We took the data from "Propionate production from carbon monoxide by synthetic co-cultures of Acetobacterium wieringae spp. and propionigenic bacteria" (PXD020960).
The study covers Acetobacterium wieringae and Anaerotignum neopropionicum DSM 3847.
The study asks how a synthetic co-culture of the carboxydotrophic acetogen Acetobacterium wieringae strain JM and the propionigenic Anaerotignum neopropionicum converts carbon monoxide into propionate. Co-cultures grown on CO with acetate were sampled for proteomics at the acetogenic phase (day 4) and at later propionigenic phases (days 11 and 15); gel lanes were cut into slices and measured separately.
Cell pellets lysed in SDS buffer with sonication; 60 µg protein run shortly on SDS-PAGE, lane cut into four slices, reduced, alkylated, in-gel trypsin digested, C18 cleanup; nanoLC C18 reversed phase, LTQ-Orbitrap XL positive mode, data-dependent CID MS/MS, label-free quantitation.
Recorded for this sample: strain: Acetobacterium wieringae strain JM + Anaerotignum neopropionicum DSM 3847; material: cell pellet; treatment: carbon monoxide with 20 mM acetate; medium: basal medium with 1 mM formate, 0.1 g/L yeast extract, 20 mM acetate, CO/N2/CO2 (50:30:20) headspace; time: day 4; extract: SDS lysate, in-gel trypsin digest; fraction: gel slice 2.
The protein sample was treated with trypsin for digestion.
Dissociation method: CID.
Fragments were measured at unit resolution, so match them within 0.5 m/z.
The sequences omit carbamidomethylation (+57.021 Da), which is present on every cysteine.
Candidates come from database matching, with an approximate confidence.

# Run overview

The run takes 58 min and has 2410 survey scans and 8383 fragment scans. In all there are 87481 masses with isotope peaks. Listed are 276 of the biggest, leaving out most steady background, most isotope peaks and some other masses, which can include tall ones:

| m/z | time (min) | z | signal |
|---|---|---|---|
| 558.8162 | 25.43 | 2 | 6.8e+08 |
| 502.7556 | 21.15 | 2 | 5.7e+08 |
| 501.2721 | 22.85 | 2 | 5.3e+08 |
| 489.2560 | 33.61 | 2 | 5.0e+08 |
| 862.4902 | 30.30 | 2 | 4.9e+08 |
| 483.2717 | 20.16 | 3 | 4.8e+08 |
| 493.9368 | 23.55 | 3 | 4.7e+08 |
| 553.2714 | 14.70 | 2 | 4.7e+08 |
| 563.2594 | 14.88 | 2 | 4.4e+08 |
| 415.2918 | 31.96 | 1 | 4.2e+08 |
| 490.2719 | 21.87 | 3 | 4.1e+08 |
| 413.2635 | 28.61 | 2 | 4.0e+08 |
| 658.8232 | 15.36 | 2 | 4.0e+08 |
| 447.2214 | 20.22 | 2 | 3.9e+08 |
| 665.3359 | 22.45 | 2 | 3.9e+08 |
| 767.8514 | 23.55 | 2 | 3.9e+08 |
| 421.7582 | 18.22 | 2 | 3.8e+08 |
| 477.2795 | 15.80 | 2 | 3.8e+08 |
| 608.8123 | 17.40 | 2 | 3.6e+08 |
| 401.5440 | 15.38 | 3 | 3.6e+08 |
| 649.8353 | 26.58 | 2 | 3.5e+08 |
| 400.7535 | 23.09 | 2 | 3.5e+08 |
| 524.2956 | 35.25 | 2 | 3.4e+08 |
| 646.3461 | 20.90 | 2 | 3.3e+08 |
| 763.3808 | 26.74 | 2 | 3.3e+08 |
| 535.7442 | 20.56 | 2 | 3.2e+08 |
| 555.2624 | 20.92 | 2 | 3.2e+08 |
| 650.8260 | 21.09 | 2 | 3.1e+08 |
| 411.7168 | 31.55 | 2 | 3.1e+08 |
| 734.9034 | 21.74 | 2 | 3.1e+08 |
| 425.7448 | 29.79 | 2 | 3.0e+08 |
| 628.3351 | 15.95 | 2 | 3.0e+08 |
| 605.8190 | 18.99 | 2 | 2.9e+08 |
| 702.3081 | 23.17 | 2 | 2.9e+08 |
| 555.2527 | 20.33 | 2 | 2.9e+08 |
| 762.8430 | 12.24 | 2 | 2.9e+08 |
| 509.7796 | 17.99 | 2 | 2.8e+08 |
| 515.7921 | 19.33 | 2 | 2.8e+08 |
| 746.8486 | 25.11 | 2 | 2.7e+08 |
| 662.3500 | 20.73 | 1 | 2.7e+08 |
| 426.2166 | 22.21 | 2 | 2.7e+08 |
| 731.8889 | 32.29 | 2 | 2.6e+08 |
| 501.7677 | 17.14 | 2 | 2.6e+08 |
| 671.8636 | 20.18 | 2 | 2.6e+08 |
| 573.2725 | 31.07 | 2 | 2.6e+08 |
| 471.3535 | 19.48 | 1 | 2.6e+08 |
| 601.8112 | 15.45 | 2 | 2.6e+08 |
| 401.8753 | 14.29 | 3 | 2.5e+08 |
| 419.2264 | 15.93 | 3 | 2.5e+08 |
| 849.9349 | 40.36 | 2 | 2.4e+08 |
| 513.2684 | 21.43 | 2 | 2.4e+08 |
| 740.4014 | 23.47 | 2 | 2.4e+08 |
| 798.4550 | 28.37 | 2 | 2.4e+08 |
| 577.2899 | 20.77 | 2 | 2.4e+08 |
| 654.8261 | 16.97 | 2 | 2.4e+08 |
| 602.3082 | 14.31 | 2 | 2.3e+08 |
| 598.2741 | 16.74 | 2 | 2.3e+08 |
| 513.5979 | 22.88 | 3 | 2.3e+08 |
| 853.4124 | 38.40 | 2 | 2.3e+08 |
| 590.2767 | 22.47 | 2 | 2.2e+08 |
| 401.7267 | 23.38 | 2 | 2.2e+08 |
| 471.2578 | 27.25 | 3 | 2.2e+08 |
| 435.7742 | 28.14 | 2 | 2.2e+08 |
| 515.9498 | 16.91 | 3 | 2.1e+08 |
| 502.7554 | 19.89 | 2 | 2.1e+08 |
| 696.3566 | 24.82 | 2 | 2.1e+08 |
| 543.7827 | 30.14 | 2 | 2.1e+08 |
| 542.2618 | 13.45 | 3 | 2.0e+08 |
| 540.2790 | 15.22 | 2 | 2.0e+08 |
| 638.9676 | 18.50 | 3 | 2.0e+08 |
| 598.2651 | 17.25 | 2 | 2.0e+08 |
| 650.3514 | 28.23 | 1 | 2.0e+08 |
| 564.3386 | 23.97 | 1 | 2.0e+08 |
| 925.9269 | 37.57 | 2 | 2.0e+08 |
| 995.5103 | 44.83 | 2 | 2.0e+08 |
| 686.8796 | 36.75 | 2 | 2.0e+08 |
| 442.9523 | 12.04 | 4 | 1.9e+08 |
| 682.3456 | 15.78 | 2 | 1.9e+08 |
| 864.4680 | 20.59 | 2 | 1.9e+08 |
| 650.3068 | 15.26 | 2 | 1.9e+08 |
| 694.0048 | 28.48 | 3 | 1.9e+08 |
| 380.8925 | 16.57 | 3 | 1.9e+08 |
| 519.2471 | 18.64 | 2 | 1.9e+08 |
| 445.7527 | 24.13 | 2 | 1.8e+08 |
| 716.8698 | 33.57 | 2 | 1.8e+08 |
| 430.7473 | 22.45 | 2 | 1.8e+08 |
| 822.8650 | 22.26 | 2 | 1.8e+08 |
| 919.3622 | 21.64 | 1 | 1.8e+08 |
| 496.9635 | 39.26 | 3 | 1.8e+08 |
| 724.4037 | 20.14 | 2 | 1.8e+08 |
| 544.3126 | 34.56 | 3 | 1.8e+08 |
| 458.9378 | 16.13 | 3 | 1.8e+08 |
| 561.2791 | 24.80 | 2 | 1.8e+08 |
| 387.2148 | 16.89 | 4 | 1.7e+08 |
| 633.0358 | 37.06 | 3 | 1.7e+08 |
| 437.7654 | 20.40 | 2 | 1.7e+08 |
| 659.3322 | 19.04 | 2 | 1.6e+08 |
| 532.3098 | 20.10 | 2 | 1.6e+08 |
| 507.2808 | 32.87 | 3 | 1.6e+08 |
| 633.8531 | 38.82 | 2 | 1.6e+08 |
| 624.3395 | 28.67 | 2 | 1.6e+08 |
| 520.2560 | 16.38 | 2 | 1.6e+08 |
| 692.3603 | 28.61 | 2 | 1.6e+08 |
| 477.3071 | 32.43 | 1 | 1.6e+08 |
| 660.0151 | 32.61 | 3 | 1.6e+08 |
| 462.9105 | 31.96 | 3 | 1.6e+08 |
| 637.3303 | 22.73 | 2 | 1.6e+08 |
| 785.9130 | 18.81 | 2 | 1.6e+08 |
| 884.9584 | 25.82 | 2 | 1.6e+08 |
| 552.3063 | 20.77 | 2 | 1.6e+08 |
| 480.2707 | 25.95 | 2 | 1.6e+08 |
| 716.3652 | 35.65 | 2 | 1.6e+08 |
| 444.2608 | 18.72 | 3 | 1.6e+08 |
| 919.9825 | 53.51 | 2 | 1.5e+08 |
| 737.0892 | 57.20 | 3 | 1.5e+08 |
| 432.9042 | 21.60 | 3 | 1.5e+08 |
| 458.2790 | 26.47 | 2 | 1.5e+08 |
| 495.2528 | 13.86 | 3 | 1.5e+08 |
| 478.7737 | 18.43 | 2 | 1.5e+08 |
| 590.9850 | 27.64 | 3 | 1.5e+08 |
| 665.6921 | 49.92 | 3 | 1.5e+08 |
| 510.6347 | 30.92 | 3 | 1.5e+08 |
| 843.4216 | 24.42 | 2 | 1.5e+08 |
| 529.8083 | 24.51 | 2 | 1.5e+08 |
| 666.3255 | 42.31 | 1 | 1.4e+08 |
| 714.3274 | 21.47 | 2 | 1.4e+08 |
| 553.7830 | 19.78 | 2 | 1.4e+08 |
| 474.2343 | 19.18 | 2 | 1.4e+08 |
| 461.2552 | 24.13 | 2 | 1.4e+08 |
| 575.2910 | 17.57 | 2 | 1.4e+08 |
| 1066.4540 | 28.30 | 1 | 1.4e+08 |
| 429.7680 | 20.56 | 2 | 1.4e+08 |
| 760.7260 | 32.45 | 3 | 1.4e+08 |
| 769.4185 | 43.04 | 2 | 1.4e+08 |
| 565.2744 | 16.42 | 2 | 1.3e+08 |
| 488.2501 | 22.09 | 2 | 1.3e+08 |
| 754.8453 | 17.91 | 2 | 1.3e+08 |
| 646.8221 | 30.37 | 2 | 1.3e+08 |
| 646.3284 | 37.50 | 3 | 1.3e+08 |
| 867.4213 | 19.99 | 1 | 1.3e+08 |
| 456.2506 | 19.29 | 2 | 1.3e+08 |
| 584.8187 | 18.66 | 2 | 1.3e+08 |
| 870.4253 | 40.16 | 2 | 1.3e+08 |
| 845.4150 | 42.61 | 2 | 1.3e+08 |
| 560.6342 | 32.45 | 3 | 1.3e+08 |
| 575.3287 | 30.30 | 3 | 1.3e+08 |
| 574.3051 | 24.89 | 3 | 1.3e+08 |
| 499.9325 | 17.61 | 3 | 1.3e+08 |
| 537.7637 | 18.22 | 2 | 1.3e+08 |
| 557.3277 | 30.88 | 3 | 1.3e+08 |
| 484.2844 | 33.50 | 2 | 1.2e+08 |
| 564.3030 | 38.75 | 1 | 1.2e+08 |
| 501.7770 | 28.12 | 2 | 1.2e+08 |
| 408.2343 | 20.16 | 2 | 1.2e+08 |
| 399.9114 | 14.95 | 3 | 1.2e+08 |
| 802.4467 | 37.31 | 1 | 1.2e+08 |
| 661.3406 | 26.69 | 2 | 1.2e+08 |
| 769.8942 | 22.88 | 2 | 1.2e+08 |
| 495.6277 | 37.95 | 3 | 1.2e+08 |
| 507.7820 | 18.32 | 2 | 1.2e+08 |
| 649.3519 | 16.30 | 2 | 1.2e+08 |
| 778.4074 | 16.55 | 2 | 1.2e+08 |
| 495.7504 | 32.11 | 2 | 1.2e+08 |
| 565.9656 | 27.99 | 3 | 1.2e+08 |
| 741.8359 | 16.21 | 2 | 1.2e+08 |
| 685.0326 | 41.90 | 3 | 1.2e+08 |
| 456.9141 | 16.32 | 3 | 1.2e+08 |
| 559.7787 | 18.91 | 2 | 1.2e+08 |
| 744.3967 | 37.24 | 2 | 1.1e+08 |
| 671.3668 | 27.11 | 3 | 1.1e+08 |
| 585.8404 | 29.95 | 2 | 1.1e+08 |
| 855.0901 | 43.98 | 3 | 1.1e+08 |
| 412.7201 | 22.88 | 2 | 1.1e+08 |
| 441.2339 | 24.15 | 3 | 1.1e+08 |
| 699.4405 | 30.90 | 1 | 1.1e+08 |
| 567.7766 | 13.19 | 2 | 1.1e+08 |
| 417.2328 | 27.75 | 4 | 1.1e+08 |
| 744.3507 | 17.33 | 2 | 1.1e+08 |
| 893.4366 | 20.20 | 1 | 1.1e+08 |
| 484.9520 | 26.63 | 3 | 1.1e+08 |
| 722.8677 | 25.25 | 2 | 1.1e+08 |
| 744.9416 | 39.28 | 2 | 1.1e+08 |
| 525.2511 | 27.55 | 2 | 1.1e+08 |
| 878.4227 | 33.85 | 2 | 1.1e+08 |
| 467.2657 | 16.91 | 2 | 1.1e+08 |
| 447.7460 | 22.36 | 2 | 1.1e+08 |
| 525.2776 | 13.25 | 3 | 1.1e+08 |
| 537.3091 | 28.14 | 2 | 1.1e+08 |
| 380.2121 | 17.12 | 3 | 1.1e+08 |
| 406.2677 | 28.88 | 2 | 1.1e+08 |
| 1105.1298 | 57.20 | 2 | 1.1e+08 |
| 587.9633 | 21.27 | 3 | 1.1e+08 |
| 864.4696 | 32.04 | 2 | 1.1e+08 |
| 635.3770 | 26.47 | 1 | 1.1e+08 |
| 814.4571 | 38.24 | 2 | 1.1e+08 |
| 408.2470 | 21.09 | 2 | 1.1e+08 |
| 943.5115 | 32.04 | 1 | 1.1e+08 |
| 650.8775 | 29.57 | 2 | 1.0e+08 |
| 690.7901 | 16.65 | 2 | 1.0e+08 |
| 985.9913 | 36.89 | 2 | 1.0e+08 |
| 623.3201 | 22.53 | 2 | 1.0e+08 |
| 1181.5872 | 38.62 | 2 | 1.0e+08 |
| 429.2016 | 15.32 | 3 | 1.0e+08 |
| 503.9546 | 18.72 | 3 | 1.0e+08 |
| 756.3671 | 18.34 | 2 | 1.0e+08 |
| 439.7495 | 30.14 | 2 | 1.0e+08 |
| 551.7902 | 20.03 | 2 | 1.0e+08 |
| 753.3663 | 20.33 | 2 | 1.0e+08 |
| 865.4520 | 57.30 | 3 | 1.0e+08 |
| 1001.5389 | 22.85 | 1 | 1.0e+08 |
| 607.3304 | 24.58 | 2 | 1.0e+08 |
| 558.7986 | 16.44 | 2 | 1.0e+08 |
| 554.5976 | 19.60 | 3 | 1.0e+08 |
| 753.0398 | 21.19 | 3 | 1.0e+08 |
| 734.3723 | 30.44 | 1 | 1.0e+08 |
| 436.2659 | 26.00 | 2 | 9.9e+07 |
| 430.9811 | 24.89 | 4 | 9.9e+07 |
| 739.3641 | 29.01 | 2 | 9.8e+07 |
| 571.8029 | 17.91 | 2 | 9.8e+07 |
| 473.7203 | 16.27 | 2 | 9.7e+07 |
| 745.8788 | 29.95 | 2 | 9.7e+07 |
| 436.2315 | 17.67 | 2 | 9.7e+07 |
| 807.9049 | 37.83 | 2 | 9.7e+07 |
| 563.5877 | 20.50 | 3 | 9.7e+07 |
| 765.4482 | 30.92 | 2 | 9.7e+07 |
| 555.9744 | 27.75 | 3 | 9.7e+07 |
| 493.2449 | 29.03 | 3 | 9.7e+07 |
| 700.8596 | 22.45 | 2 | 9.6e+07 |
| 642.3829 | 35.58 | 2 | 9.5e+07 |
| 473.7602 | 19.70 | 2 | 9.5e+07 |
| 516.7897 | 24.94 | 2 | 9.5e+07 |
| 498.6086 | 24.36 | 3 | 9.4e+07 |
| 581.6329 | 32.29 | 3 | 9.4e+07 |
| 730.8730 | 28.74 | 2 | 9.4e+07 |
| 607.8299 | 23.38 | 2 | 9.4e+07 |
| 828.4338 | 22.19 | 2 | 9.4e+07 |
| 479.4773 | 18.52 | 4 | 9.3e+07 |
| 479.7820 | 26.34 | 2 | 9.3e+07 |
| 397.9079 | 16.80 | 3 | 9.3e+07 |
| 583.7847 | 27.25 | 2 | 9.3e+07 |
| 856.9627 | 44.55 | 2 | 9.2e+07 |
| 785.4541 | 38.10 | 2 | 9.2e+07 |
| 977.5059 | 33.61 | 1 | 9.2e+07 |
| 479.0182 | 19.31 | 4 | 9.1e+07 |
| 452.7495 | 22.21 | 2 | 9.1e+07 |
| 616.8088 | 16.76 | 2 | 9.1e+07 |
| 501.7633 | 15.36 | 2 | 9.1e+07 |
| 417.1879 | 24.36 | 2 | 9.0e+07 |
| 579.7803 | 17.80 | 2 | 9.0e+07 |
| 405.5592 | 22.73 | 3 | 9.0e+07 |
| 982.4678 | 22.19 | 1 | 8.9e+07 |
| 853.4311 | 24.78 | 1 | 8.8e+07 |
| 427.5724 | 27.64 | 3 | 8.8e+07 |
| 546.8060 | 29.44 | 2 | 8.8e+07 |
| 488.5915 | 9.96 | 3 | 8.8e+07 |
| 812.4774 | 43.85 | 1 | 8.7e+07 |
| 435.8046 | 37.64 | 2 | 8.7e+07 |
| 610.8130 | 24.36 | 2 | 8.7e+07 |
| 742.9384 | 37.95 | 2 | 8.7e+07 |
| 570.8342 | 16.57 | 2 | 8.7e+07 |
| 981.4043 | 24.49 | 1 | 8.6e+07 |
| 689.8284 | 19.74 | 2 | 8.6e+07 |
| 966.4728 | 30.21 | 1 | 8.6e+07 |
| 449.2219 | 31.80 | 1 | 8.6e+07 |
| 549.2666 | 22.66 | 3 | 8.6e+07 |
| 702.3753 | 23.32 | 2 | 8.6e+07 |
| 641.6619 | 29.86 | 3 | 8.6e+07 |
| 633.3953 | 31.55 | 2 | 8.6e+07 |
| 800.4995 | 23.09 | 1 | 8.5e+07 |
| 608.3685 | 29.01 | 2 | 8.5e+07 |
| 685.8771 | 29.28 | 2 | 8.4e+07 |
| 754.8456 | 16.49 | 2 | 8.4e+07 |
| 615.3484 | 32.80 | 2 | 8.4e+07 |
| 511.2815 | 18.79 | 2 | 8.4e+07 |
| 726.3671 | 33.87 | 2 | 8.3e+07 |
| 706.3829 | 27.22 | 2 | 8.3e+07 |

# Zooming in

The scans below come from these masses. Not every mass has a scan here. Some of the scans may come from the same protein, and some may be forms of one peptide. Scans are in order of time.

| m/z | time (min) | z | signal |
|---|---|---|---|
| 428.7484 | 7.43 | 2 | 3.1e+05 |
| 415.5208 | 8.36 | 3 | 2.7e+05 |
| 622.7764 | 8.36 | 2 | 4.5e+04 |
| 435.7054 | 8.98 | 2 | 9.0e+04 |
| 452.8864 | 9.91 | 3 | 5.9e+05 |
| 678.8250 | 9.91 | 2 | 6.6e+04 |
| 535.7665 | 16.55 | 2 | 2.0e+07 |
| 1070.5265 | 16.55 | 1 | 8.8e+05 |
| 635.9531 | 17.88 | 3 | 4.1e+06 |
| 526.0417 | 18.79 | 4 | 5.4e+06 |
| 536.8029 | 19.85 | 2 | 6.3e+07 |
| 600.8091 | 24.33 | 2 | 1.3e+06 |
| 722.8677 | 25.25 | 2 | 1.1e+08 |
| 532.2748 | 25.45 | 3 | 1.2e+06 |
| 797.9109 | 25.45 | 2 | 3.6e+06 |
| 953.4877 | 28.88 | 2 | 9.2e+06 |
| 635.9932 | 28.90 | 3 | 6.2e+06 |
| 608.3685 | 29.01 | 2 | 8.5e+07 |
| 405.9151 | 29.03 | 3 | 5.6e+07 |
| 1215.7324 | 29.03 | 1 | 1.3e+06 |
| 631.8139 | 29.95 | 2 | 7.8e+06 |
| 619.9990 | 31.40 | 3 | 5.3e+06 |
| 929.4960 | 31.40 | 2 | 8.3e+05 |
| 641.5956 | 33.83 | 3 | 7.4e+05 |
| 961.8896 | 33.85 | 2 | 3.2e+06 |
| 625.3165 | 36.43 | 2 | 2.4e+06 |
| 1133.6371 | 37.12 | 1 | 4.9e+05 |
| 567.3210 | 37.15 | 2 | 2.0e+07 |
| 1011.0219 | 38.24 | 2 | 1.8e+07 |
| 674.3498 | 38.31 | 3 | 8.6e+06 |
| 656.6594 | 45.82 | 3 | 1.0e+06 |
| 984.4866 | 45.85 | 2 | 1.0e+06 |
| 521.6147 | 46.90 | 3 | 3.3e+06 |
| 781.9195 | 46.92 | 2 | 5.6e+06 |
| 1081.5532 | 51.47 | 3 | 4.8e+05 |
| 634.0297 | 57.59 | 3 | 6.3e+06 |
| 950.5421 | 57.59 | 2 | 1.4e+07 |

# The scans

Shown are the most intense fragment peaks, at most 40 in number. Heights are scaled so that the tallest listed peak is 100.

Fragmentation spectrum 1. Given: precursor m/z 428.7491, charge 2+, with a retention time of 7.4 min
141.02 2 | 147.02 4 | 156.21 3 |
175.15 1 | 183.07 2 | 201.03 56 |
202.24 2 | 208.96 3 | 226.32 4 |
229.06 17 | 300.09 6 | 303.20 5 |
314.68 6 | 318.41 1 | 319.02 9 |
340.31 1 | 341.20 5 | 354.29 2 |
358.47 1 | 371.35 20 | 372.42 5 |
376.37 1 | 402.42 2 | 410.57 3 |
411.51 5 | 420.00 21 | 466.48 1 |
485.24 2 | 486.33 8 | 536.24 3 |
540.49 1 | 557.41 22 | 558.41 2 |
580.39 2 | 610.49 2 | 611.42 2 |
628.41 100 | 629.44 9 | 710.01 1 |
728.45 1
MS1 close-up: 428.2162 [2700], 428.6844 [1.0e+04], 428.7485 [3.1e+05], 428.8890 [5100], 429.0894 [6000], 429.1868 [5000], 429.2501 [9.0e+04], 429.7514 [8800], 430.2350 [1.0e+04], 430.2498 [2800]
Matched peaks: 147.02 [y1], 201.03 [a2], 229.06 [b2], 300.09 [b3], 314.68 [y6++], 371.35 [b4 or y7++], 420.00 [p-H2O++], 485.24 [b5], 486.33 [y4], 557.41 [y5], 558.41 [y5 M+1], 610.49 [y6-H2O], 628.41 [y6], 629.44 [y6 M+1]
Call: DIAANPKK (0.99)

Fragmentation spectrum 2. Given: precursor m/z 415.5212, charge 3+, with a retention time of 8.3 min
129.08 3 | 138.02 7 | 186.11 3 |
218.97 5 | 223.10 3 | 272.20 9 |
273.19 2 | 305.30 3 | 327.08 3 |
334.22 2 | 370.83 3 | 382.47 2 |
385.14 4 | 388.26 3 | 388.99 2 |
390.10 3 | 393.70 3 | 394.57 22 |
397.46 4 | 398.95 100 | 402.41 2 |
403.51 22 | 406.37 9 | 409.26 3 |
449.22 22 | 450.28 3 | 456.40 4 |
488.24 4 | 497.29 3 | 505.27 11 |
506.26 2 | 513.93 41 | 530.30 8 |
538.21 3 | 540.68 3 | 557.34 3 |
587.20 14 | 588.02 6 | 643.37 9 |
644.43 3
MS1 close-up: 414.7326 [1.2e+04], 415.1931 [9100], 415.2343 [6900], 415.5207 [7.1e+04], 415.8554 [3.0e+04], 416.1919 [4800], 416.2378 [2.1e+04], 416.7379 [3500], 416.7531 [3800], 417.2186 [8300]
Matched peaks: 218.97 [b2], 305.30 [y3], 334.22 [b3], 370.83 [b6++], 398.95 [y7++], 406.37 [b7++], 449.22 [b4], 450.28 [b4 M+1], 456.40 [y8++], 505.27 [y5], 506.26 [y5 M+1], 513.93 [y9++], 587.20 [y10++]
Call: AM(ox)DDYKAETGK (0.99)

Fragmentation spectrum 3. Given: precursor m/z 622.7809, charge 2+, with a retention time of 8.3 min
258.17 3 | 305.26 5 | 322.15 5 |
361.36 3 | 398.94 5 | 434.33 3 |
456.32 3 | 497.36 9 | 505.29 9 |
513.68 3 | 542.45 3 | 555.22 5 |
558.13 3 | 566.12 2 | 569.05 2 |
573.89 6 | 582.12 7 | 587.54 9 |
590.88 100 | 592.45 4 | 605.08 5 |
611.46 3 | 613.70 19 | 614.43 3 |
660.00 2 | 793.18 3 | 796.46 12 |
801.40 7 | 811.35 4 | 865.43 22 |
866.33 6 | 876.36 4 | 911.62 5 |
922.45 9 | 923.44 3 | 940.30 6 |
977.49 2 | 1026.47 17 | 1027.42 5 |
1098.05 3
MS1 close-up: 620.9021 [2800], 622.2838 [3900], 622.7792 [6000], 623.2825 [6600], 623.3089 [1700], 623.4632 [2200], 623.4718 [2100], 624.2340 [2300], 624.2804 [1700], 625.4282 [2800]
Same neutral mass as scan 2, at another charge and at about the same time. Shared peaks include scan 2's y3, y5, y8++ and y10++.
Matched peaks: 305.26 [y3], 434.33 [y4], 456.32 [y8++], 505.29 [y5], 587.54 [y10++], 613.70 [p-H2O++], 796.46 [y7], 811.35 [b7], 911.62 [y8], 922.45 [b8-H2O], 940.30 [b8], 1026.47 [y9], 1027.42 [y9 M+1]
Call: AM(ox)DDYKAETGK (0.99)

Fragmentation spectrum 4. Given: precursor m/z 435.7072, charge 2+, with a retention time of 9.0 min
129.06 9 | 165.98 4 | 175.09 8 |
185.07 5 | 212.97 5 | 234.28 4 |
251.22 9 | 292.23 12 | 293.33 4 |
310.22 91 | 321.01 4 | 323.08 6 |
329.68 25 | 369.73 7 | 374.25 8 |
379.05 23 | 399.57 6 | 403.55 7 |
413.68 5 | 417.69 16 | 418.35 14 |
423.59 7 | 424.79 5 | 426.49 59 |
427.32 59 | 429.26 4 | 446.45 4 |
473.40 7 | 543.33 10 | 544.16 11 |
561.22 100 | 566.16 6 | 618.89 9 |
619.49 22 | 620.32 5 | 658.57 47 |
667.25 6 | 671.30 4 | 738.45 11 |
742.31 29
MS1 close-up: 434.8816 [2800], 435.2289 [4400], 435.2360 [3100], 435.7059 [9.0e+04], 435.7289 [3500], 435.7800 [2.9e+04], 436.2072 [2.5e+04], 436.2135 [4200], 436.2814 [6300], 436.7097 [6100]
Matched peaks: 129.06 [y1-H2O], 292.23 [y2-H2O], 310.22 [y2], 426.49 [p-H2O++], 429.26 [b4-NH3], 543.33 [b5-H2O], 544.16 [b5-NH3], 561.22 [b5], 671.30 [y5], 742.31 [y6]
Call: KAMDDYK (0.95)

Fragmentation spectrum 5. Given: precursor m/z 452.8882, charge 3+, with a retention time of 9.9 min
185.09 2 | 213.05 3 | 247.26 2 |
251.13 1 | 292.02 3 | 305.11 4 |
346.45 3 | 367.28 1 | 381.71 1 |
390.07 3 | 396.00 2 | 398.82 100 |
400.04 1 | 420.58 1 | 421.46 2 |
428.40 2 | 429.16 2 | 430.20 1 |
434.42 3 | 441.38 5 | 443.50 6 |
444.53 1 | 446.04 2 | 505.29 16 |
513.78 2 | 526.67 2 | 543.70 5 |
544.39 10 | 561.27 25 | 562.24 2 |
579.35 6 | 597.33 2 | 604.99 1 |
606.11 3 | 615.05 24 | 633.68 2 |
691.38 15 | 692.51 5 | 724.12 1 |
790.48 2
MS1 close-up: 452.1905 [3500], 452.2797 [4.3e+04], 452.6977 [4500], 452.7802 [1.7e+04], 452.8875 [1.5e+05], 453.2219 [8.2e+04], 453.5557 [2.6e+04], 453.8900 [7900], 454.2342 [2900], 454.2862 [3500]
Relative to scan 3, the neutral mass is about 112.10 Da heavier. Recurring here: scan 3's y3, y4 and y5.
Matched peaks: 305.11 [y3], 398.82 [y7++], 429.16 [b4-NH3], 434.42 [y4], 446.04 [b4], 505.29 [y5], 513.78 [y9++], 526.67 [b9++], 544.39 [b5-NH3], 561.27 [b5], 562.24 [b5 M+1], 579.35 [y10++], 615.05 [y11++]
Call: KAMDDYKAETGK (0.99)

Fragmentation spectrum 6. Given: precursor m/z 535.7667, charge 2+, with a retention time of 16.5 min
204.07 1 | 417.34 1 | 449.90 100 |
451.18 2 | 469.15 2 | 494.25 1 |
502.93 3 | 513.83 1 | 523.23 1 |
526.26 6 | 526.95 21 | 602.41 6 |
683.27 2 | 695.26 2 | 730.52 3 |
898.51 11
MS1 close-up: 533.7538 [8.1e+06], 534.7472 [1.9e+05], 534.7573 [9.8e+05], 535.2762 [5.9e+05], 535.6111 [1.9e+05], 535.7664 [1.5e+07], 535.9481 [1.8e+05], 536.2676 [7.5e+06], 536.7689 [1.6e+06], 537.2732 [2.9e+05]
Matched peaks: 449.90 [y8++], 526.95 [p-H2O++], 602.41 [y5], 730.52 [y6], 898.51 [y8]
Call: ATPAQPWDGK (0.90)

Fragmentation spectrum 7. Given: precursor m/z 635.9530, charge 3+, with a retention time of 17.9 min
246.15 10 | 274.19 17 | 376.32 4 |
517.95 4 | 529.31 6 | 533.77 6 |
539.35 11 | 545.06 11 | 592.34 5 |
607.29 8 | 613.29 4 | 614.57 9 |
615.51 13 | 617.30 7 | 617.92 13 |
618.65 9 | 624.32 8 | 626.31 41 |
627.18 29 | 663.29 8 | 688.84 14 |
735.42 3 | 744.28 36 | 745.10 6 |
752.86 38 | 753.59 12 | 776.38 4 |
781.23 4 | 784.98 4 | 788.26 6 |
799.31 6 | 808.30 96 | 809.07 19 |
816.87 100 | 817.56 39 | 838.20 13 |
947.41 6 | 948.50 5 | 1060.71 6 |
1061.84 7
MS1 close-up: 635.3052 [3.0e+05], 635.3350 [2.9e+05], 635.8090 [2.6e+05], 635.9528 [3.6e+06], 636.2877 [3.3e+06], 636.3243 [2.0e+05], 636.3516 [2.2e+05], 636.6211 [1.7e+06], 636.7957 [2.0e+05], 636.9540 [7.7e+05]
Matched peaks: 246.15 [a2 or y4++], 274.19 [b2], 376.32 [y3], 529.31 [b8++], 533.77 [y10++], 545.06 [y14+++], 592.34 [y5], 613.29 [b10-H2O++], 615.51 [y11++], 663.29 [y6], 688.84 [y12++], 752.86 [y13++]
Call: SWQQM(ox)YGCSVATDTKK (0.99)

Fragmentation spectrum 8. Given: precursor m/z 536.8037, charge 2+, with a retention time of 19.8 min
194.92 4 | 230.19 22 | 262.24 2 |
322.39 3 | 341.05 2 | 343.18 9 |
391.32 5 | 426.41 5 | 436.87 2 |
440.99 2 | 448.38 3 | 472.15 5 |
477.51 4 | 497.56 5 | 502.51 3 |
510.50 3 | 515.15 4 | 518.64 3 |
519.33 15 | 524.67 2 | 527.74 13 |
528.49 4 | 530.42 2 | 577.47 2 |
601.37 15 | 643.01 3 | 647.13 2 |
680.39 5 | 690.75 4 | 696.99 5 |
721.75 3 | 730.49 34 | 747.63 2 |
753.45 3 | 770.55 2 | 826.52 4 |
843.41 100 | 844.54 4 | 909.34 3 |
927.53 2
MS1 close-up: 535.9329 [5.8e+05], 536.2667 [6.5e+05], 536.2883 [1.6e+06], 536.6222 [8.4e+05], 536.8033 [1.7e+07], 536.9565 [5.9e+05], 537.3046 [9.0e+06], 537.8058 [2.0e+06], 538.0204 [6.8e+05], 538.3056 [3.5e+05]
Matched peaks: 230.19 [b2], 343.18 [b3], 472.15 [b4], 527.74 [p-H2O++], 530.42 [y5], 601.37 [y6], 730.49 [y7], 753.45 [b7-NH3], 770.55 [b7], 826.52 [y8-NH3], 843.41 [y8], 844.54 [y8 M+1], 909.34 [b9-NH3]
Call: TQLEANLGVK (0.99)

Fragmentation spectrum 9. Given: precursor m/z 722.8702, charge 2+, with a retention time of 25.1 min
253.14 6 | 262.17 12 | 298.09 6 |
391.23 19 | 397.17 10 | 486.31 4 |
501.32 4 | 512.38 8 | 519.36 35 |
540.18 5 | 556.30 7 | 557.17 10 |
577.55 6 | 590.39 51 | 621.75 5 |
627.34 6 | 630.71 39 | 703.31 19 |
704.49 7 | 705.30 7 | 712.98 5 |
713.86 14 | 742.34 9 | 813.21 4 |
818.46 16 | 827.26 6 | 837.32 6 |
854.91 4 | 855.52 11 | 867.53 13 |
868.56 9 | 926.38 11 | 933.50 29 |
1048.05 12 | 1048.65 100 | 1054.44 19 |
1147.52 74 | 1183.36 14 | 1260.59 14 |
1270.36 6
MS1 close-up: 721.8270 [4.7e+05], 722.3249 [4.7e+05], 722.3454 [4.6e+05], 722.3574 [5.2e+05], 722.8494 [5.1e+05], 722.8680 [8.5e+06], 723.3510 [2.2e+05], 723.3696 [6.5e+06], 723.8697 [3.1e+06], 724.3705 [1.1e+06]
Matched peaks: 262.17 [y2], 298.09 [b3], 391.23 [y3], 397.17 [b4], 501.32 [y4-H2O], 512.38 [b5], 519.36 [y4], 590.39 [y5], 627.34 [b6], 630.71 [y11++], 703.31 [y6], 704.49 [y6 M+1], 713.86 [p-H2O++], 742.34 [b7], 818.46 [y7], 837.32 [b8-H2O], 855.52 [b8], 926.38 [b9], 933.50 [y8], 1048.65 [y9], 1054.44 [b10], 1147.52 [y10], 1183.36 [b11], 1260.59 [y11]
Call: IAIVDDDLAQESR (0.99)

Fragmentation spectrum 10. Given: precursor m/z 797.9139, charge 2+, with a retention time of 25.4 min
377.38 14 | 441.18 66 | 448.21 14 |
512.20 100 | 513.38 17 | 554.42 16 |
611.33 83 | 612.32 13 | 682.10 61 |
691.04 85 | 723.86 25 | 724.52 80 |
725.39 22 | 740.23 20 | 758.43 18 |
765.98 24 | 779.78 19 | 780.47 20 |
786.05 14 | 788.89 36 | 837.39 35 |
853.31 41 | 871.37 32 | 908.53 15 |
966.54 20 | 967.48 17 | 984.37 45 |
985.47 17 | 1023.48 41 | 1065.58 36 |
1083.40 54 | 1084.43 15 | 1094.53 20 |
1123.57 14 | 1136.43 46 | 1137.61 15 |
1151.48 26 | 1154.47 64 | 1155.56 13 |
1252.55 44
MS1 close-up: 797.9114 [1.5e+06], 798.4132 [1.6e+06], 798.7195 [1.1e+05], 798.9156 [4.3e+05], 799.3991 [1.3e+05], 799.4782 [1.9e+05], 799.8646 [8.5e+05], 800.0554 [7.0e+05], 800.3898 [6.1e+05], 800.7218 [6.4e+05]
Matched peaks: 441.18 [y3], 512.20 [y4], 513.38 [y4 M+1], 611.33 [y5], 612.32 [y5 M+1], 691.04 [y13++], 740.23 [b8-H2O], 758.43 [b8], 788.89 [p-H2O++], 837.39 [y7], 871.37 [b9], 908.53 [y8], 966.54 [b10-H2O], 984.37 [b10], 985.47 [b10 M+1], 1023.48 [y9], 1065.58 [b11-H2O], 1083.40 [b11], 1084.43 [b11 M+1], 1094.53 [y10], 1151.48 [y11], 1154.47 [b12], 1155.56 [b12 M+1], 1252.55 [y12]
Call: TIQTGADAIIVAM(ox)M(ox)K (0.99)

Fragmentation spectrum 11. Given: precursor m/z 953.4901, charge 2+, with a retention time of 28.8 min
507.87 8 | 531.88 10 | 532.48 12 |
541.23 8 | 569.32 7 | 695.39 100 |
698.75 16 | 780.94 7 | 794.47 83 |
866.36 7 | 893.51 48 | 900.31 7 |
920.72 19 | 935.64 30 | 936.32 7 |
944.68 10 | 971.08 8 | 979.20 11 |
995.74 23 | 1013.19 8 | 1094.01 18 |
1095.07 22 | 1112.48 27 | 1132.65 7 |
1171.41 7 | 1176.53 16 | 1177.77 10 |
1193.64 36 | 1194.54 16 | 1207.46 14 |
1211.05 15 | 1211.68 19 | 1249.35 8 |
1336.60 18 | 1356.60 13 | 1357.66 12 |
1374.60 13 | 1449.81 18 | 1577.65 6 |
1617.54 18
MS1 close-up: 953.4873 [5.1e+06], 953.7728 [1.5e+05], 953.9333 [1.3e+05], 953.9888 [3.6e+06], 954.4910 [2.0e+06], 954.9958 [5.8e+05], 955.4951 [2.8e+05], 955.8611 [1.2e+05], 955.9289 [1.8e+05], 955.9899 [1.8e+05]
Matched peaks: 532.48 [y4], 695.39 [y5], 794.47 [y6], 893.51 [y7], 900.31 [b9], 944.68 [p-H2O++], 995.74 [b10-H2O], 1112.48 [b11], 1193.64 [b12-H2O], 1194.54 [b12-H2O M+1], 1207.46 [y10], 1211.68 [b12], 1336.60 [y11], 1356.60 [b13-H2O], 1357.66 [b13-H2O M+1], 1374.60 [b13], 1449.81 [y12], 1577.65 [y14]
Call: ITNGALENSIVVYNENR (0.99)

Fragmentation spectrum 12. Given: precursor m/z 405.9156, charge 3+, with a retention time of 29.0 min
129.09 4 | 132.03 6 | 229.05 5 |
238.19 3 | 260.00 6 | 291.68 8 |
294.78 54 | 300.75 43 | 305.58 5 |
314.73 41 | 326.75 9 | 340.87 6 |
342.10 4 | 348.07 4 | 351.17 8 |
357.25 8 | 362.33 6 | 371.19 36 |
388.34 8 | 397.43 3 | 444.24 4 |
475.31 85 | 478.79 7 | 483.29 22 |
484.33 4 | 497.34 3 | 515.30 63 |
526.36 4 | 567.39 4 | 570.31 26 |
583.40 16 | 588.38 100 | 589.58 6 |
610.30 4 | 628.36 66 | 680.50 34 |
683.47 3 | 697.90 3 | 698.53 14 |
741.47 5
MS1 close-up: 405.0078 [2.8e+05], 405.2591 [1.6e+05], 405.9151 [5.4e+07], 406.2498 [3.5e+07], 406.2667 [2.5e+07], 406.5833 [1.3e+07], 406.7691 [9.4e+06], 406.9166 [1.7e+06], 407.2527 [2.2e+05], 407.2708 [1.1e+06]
Matched peaks: 129.09 [y1-H2O], 238.19 [y4++], 294.78 [y5++], 314.73 [b6++], 351.17 [y6++], 371.19 [b7++], 388.34 [y3], 444.24 [b4], 475.31 [y4], 478.79 [b9++], 497.34 [b5-H2O], 515.30 [b5], 526.36 [b10-H2O++], 570.31 [y5-H2O], 588.38 [y5], 589.58 [y5 M+1], 628.36 [b6], 683.47 [y6-H2O], 741.47 [b7]
Call: SKVEAILSQLK (0.99)

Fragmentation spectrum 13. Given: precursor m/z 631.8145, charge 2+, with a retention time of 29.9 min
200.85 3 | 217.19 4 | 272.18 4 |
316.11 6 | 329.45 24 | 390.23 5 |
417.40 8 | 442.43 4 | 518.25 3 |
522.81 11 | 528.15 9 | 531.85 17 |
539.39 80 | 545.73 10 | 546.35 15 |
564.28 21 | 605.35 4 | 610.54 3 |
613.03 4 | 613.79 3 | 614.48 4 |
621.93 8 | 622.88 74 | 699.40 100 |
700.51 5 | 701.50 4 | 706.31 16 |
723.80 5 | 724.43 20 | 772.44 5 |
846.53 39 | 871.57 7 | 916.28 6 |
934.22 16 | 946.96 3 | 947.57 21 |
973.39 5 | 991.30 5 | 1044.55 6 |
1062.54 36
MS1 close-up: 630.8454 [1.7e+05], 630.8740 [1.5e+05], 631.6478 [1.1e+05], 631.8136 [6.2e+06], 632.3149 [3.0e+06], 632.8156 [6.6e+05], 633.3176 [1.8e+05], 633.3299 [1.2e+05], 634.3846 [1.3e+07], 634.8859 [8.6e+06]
Matched peaks: 272.18 [y2], 316.11 [b3], 329.45 [y3], 417.40 [b4], 442.43 [y4], 522.81 [y9-H2O++], 531.85 [y9++], 539.39 [y5], 546.35 [b5-H2O], 564.28 [b5], 622.88 [p-H2O++], 699.40 [y6], 700.51 [y6 M+1], 706.31 [b6-H2O], 724.43 [b6], 846.53 [y7], 934.22 [b8], 947.57 [y8], 973.39 [b9-H2O], 991.30 [b9], 1044.55 [y9-H2O], 1062.54 [y9]
Call: SLDTFCPLGPR (0.99)

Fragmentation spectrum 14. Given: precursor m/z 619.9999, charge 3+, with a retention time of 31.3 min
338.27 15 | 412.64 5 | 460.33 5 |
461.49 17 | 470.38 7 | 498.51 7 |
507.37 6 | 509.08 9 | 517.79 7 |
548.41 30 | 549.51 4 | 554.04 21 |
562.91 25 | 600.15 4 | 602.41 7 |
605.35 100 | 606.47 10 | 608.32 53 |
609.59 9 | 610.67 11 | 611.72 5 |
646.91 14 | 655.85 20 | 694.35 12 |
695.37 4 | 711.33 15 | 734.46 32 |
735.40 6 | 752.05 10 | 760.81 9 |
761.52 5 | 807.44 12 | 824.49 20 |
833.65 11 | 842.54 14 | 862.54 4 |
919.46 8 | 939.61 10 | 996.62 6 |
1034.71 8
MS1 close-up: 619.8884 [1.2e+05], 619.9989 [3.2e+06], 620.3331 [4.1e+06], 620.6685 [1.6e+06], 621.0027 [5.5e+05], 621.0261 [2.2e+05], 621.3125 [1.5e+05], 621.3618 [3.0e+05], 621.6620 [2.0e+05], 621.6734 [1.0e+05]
Matched peaks: 338.27 [y2], 460.33 [y8++], 461.49 [b8-H2O++], 470.38 [b8++], 517.79 [y9++], 548.41 [y4], 549.51 [y4 M+1], 554.04 [b10-H2O++], 562.91 [b10++], 605.35 [y5], 606.47 [y5 M+1], 646.91 [b12-H2O++], 655.85 [b12++], 694.35 [b6-NH3], 695.37 [b6-NH3 M+1], 711.33 [b6], 734.46 [y6], 735.40 [y6 M+1], 752.05 [b14-H2O++], 760.81 [b14++], 807.44 [b7-NH3], 824.49 [b7], 833.65 [b15-H2O++], 842.54 [b15++], 862.54 [y7], 919.46 [y8], 939.61 [b8], 996.62 [b9], 1034.71 [y9]
Call: QIRVDVLDGQEGPLYR (0.99)

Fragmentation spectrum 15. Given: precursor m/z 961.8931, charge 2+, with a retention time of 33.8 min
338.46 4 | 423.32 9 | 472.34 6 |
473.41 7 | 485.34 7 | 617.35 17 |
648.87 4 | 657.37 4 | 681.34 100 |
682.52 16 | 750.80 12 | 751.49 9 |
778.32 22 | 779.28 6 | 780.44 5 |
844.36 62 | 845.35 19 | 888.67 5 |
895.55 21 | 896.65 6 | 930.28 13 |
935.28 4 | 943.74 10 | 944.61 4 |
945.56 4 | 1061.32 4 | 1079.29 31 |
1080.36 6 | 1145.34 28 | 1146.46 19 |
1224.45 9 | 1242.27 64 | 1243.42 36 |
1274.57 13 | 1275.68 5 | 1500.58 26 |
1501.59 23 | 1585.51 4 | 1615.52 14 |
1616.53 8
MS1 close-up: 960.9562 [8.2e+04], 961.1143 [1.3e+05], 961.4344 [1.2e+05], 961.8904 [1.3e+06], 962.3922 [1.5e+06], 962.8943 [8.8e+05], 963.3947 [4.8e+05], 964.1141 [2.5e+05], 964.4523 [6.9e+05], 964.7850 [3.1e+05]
Matched peaks: 423.32 [b3], 485.34 [y3], 681.34 [y5], 682.52 [y5 M+1], 750.80 [y11++], 778.32 [b6], 779.28 [b6 M+1], 844.36 [y6], 845.35 [y6 M+1], 888.67 [y13++], 1061.32 [b8-H2O], 1079.29 [b8], 1080.36 [b8 M+1], 1145.34 [y8], 1146.46 [y8 M+1], 1224.45 [b9-H2O], 1242.27 [b9], 1243.42 [b9 M+1], 1274.57 [y9], 1275.68 [y9 M+1], 1500.58 [y11], 1501.59 [y11 M+1], 1585.51 [b12], 1615.52 [y12], 1616.53 [y12 M+1]
Call: FCDPEEWDYPVM(ox)YR (0.99)

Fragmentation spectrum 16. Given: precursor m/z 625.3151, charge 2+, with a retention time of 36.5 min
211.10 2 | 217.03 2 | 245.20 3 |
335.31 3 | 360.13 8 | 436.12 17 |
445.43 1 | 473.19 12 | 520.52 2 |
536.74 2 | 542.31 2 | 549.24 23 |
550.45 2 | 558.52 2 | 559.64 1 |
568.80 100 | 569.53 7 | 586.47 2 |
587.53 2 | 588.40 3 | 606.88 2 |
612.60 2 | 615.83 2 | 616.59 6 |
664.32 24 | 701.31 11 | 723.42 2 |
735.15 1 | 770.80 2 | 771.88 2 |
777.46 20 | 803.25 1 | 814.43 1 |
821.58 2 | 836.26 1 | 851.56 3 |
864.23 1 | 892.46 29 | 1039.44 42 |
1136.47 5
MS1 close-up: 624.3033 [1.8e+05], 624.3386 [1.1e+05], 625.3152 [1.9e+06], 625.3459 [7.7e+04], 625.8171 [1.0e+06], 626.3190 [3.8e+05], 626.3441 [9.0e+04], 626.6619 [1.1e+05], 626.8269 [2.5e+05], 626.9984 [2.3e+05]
Matched peaks: 211.10 [b2], 335.31 [y2], 436.12 [y3], 473.19 [b4], 549.24 [y4], 568.80 [y9++], 586.47 [b5], 664.32 [y5], 701.31 [b6], 777.46 [y6], 814.43 [b7], 892.46 [y7], 1039.44 [y8], 1136.47 [y9]
Call: IPFDLDITCR (0.99)

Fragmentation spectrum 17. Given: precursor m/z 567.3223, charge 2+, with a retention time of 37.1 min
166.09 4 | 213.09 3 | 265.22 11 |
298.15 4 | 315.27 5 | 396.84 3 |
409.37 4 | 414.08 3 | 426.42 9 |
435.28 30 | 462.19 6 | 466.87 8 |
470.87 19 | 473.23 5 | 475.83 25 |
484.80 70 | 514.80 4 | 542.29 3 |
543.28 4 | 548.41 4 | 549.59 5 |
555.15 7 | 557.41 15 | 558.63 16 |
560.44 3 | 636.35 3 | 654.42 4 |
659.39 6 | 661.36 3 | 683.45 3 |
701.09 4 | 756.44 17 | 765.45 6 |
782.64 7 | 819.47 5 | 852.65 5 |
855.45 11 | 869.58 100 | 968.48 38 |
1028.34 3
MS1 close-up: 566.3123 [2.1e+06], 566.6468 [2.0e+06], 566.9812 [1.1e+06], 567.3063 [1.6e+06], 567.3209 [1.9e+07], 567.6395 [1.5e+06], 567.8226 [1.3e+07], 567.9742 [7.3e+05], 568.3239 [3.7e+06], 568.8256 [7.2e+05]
Matched peaks: 166.09 [y1], 265.22 [y2], 298.15 [b2-NH3], 315.27 [b2], 426.42 [b8-H2O++], 435.28 [b8++], 473.23 [b4], 475.83 [b9-H2O++], 484.80 [b9++], 542.29 [b5-H2O], 543.28 [b5-NH3], 558.63 [p-H2O++], 560.44 [b5], 661.36 [y6], 756.44 [b7], 819.47 [y8], 852.65 [b8-NH3], 869.58 [b8], 968.48 [b9]
Call: WKGTSPVIVF (0.99)

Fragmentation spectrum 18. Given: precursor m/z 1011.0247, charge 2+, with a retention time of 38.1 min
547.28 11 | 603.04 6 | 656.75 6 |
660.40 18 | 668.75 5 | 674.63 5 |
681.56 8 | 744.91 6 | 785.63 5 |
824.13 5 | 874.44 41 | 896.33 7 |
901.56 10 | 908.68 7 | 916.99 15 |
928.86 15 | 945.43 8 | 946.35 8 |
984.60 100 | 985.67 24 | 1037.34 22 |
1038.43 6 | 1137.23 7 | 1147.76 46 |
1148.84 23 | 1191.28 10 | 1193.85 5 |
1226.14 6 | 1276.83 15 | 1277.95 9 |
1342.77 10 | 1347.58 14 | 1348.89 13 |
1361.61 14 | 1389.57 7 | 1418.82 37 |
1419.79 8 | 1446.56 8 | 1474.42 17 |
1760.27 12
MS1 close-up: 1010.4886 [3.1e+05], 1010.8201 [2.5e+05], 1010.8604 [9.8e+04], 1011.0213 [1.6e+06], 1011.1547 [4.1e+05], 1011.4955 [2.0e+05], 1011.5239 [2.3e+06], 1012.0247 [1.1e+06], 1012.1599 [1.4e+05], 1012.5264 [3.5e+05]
Matched peaks: 547.28 [y5], 660.40 [y6], 874.44 [b8], 946.35 [y17++], 984.60 [y9], 985.67 [y9 M+1], 1037.34 [b9], 1038.43 [b9 M+1], 1147.76 [y10], 1148.84 [y10 M+1], 1276.83 [y11], 1277.95 [y11 M+1], 1347.58 [y12], 1361.61 [b12], 1418.82 [y13], 1419.79 [y13 M+1]
Call: EFVQVAAEYPQVIDAVSR (0.99)

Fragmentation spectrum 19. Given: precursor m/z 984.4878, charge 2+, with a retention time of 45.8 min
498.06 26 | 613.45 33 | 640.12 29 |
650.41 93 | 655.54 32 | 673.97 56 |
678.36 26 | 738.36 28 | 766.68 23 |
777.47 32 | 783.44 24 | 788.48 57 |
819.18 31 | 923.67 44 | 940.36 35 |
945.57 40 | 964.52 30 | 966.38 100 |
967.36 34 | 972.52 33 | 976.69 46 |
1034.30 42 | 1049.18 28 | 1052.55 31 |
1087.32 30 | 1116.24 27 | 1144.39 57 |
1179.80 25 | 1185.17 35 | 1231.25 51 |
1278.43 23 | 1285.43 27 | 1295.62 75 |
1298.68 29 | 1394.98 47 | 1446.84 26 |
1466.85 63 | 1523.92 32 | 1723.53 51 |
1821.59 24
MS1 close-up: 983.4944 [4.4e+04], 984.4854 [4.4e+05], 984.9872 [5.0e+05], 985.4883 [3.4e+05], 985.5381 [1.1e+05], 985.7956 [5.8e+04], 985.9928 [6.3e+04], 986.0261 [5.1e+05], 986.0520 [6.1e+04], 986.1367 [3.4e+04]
Matched peaks: 650.41 [y5], 655.54 [b6-H2O], 788.48 [b7], 819.18 [y14++], 923.67 [y8], 1052.55 [y9], 1144.39 [b10], 1295.62 [y11], 1394.98 [y12], 1523.92 [y13]
Call: SLMIEVDQEVSSFEQVK (0.99)

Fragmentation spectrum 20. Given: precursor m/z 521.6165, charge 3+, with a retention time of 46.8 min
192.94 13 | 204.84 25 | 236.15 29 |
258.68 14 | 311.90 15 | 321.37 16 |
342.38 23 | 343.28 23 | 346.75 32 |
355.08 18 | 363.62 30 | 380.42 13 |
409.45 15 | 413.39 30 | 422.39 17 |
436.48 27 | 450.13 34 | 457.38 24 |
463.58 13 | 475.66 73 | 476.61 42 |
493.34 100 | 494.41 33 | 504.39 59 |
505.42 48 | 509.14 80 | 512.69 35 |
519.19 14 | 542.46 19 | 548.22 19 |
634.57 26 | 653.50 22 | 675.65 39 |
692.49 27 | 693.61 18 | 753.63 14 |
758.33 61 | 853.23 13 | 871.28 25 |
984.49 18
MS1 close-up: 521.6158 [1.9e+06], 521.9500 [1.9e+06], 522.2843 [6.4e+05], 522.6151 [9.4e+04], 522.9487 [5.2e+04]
Relative to scan 10, this peptide measures about 31.99 Da lighter. Recurring here: that scan's b8, b9 and b10. Shifted by that mass: that scan's y3 to 409.45.
Matched peaks: 346.75 [y6++], 409.45 [y3], 436.48 [b9++], 542.46 [b11++], 634.57 [b13-H2O++], 692.49 [y6], 758.33 [b8], 871.28 [b9], 984.49 [b10]
Call: TIQTGADAIIVAMMK (0.90)

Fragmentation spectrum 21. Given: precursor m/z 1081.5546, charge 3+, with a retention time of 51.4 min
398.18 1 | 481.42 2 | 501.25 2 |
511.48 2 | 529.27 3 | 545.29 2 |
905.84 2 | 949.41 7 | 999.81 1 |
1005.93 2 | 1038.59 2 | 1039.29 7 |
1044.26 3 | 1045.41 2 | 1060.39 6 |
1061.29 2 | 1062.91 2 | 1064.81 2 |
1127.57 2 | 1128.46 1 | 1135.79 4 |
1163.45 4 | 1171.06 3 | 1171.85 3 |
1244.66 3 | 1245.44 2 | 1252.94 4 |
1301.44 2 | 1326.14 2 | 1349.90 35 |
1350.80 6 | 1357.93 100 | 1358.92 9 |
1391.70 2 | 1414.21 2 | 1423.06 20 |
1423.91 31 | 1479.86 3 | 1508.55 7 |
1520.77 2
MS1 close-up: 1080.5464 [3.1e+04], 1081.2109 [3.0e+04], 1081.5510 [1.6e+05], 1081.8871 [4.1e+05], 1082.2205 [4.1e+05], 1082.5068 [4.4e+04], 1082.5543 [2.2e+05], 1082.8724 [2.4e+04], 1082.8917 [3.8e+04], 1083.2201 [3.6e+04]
Matched peaks: 529.27 [b6], 1005.93 [y28+++], 1060.39 [y10], 1061.29 [y10 M+1], 1135.79 [y21++], 1171.06 [y22++], 1252.94 [y23++], 1357.93 [y25++], 1423.06 [y26++], 1479.86 [y27++], 1508.55 [y28++]
Call: GAVGIMPIYAPEELVHATGYLPM(ox)GIWGAQGK (0.55); or GAVGIM(ox)PIYAPEELVHATGYLPMGIWGAQGK (0.30)
The fragments leave the site open.

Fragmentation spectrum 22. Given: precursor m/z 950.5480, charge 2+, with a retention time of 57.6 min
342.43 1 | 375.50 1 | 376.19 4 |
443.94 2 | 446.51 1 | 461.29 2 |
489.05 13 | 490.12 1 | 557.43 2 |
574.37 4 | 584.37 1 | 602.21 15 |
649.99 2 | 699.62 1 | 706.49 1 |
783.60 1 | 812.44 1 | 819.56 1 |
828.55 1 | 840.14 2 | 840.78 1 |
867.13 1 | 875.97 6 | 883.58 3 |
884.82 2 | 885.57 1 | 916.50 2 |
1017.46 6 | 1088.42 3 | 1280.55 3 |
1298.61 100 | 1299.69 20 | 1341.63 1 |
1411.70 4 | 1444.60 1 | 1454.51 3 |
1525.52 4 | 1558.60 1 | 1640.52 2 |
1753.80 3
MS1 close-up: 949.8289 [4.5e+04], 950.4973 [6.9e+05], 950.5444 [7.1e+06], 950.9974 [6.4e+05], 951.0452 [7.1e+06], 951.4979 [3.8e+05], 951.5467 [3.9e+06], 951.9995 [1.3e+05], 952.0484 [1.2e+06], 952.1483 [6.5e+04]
Matched peaks: 489.05 [b4], 490.12 [b4 M+1], 574.37 [a5], 602.21 [b5], 883.58 [b8], 1017.46 [y9], 1088.42 [y10], 1280.55 [y12-H2O], 1298.61 [y12], 1299.69 [y12 M+1], 1341.63 [b12], 1411.70 [y13], 1454.51 [b13], 1525.52 [b14], 1640.52 [b15], 1753.80 [b16]
Call: LIDFIPLATDELLADIK (0.90)

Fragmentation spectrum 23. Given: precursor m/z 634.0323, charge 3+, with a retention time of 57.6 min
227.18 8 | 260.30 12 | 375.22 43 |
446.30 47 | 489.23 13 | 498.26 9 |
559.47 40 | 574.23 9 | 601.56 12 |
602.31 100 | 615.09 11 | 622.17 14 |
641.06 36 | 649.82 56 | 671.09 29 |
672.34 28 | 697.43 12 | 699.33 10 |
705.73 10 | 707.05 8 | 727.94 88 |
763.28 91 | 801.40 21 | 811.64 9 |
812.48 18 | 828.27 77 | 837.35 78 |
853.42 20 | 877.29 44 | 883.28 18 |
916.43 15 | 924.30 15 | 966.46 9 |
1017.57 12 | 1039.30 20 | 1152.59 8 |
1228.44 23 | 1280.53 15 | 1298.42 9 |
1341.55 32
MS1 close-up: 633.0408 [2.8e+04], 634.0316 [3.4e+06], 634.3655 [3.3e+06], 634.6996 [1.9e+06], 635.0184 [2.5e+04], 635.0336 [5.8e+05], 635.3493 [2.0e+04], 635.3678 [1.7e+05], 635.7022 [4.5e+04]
The same neutral mass as scan 22, in a different charge state and at about the same time. Shared peaks include scan 22's b4, b5, b12 and y9.
Matched peaks: 227.18 [b2], 260.30 [y2], 375.22 [y3], 446.30 [y4], 489.23 [b4], 559.47 [y5], 574.23 [a5], 601.56 [y11++], 602.31 [b5], 615.09 [b11++], 649.82 [y12++], 672.34 [y6], 697.43 [y13-H2O++], 699.33 [b6], 727.94 [b13++], 763.28 [b14++], 801.40 [y7], 812.48 [b7], 837.35 [y15++], 877.29 [b16++], 916.43 [y8], 966.46 [b9-H2O], 1017.57 [y9], 1341.55 [b12]
Call: LIDFIPLATDELLADIK (0.90)

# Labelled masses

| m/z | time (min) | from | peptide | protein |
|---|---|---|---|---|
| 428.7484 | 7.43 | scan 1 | DIAANPKK | fldC |
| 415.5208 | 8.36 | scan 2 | AM(ox)DDYKAETGK | fldC |
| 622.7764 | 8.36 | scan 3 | AM(ox)DDYKAETGK | fldC |
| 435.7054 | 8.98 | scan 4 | KAMDDYK | fldC |
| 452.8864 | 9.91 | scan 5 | KAMDDYKAETGK | fldC |
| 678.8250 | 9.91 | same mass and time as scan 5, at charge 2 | KAMDDYKAETGK | fldC |
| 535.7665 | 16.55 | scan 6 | ATPAQPWDGK | fldC |
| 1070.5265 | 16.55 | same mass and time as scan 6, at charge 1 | ATPAQPWDGK | fldC |
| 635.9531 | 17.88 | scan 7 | SWQQM(ox)YGCSVATDTKK | fldC |
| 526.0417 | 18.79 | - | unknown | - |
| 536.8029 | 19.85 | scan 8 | TQLEANLGVK | fldC |
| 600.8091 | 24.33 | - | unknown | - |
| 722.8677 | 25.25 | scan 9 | IAIVDDDLAQESR | fldC |
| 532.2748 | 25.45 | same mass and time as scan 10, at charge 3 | TIQTGADAIIVAM(ox)M(ox)K | fldC |
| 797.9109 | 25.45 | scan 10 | TIQTGADAIIVAM(ox)M(ox)K | fldC |
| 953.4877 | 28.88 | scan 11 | ITNGALENSIVVYNENR | fldC |
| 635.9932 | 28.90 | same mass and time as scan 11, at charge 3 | ITNGALENSIVVYNENR | fldC |
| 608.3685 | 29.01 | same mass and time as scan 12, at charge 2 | SKVEAILSQLK | fldC |
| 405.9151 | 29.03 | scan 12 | SKVEAILSQLK | fldC |
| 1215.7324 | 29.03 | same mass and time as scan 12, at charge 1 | SKVEAILSQLK | fldC |
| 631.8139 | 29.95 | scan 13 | SLDTFCPLGPR | Fumarylacetoacetate hydrolase family protein (A0A1F2PF67) |
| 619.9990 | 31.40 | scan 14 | QIRVDVLDGQEGPLYR | fldC |
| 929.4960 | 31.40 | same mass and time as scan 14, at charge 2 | QIRVDVLDGQEGPLYR | fldC |
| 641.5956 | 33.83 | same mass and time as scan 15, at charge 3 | FCDPEEWDYPVM(ox)YR | fldC |
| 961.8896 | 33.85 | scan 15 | FCDPEEWDYPVM(ox)YR | fldC |
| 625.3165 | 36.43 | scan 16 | IPFDLDITCR | Fumarylacetoacetate hydrolase family protein (A0A1F2PF67) |
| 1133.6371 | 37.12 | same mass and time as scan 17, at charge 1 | WKGTSPVIVF | fldC |
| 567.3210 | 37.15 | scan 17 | WKGTSPVIVF | fldC |
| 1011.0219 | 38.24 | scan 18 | EFVQVAAEYPQVIDAVSR | fldC |
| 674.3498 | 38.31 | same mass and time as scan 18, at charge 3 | EFVQVAAEYPQVIDAVSR | fldC |
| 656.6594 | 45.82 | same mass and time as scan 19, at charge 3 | SLMIEVDQEVSSFEQVK | fldC |
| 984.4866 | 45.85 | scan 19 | SLMIEVDQEVSSFEQVK | fldC |
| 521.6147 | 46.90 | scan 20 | TIQTGADAIIVAMMK | fldC |
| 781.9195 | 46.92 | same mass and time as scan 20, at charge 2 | TIQTGADAIIVAMMK | fldC |
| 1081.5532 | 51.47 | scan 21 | GAVGIMPIYAPEELVHATGYLPM(ox)GIWGAQGK (site uncertain) | fldC |
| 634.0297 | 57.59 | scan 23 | LIDFIPLATDELLADIK | Fumarylacetoacetate hydrolase family protein (A0A1F2PF67) |
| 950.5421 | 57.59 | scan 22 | LIDFIPLATDELLADIK | Fumarylacetoacetate hydrolase family protein (A0A1F2PF67) |

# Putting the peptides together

- Scans 1, 2, 3, 4, 5, 6, 7, 8, 9, 10, 11, 12, 14, 15, 17, 18, 19, 20 and 21: 17 peptides of R-phenyllactate dehydratase beta subunit (fldC, A0A136WEH2, Anaerotignum neopropionicum). These scans cover residues 2-62, 113-122, 146-172, 177-194, 222-231, 254-282, 286-301, 311-339 and 348-364 of its 374 residues.
- Scans 13, 16, 22 and 23: 3 peptides of Fumarylacetoacetate hydrolase family protein (ACWI_28430, A0A1F2PF67). These scans cover residues 42-58, 193-203 and 212-221 of its 297 residues.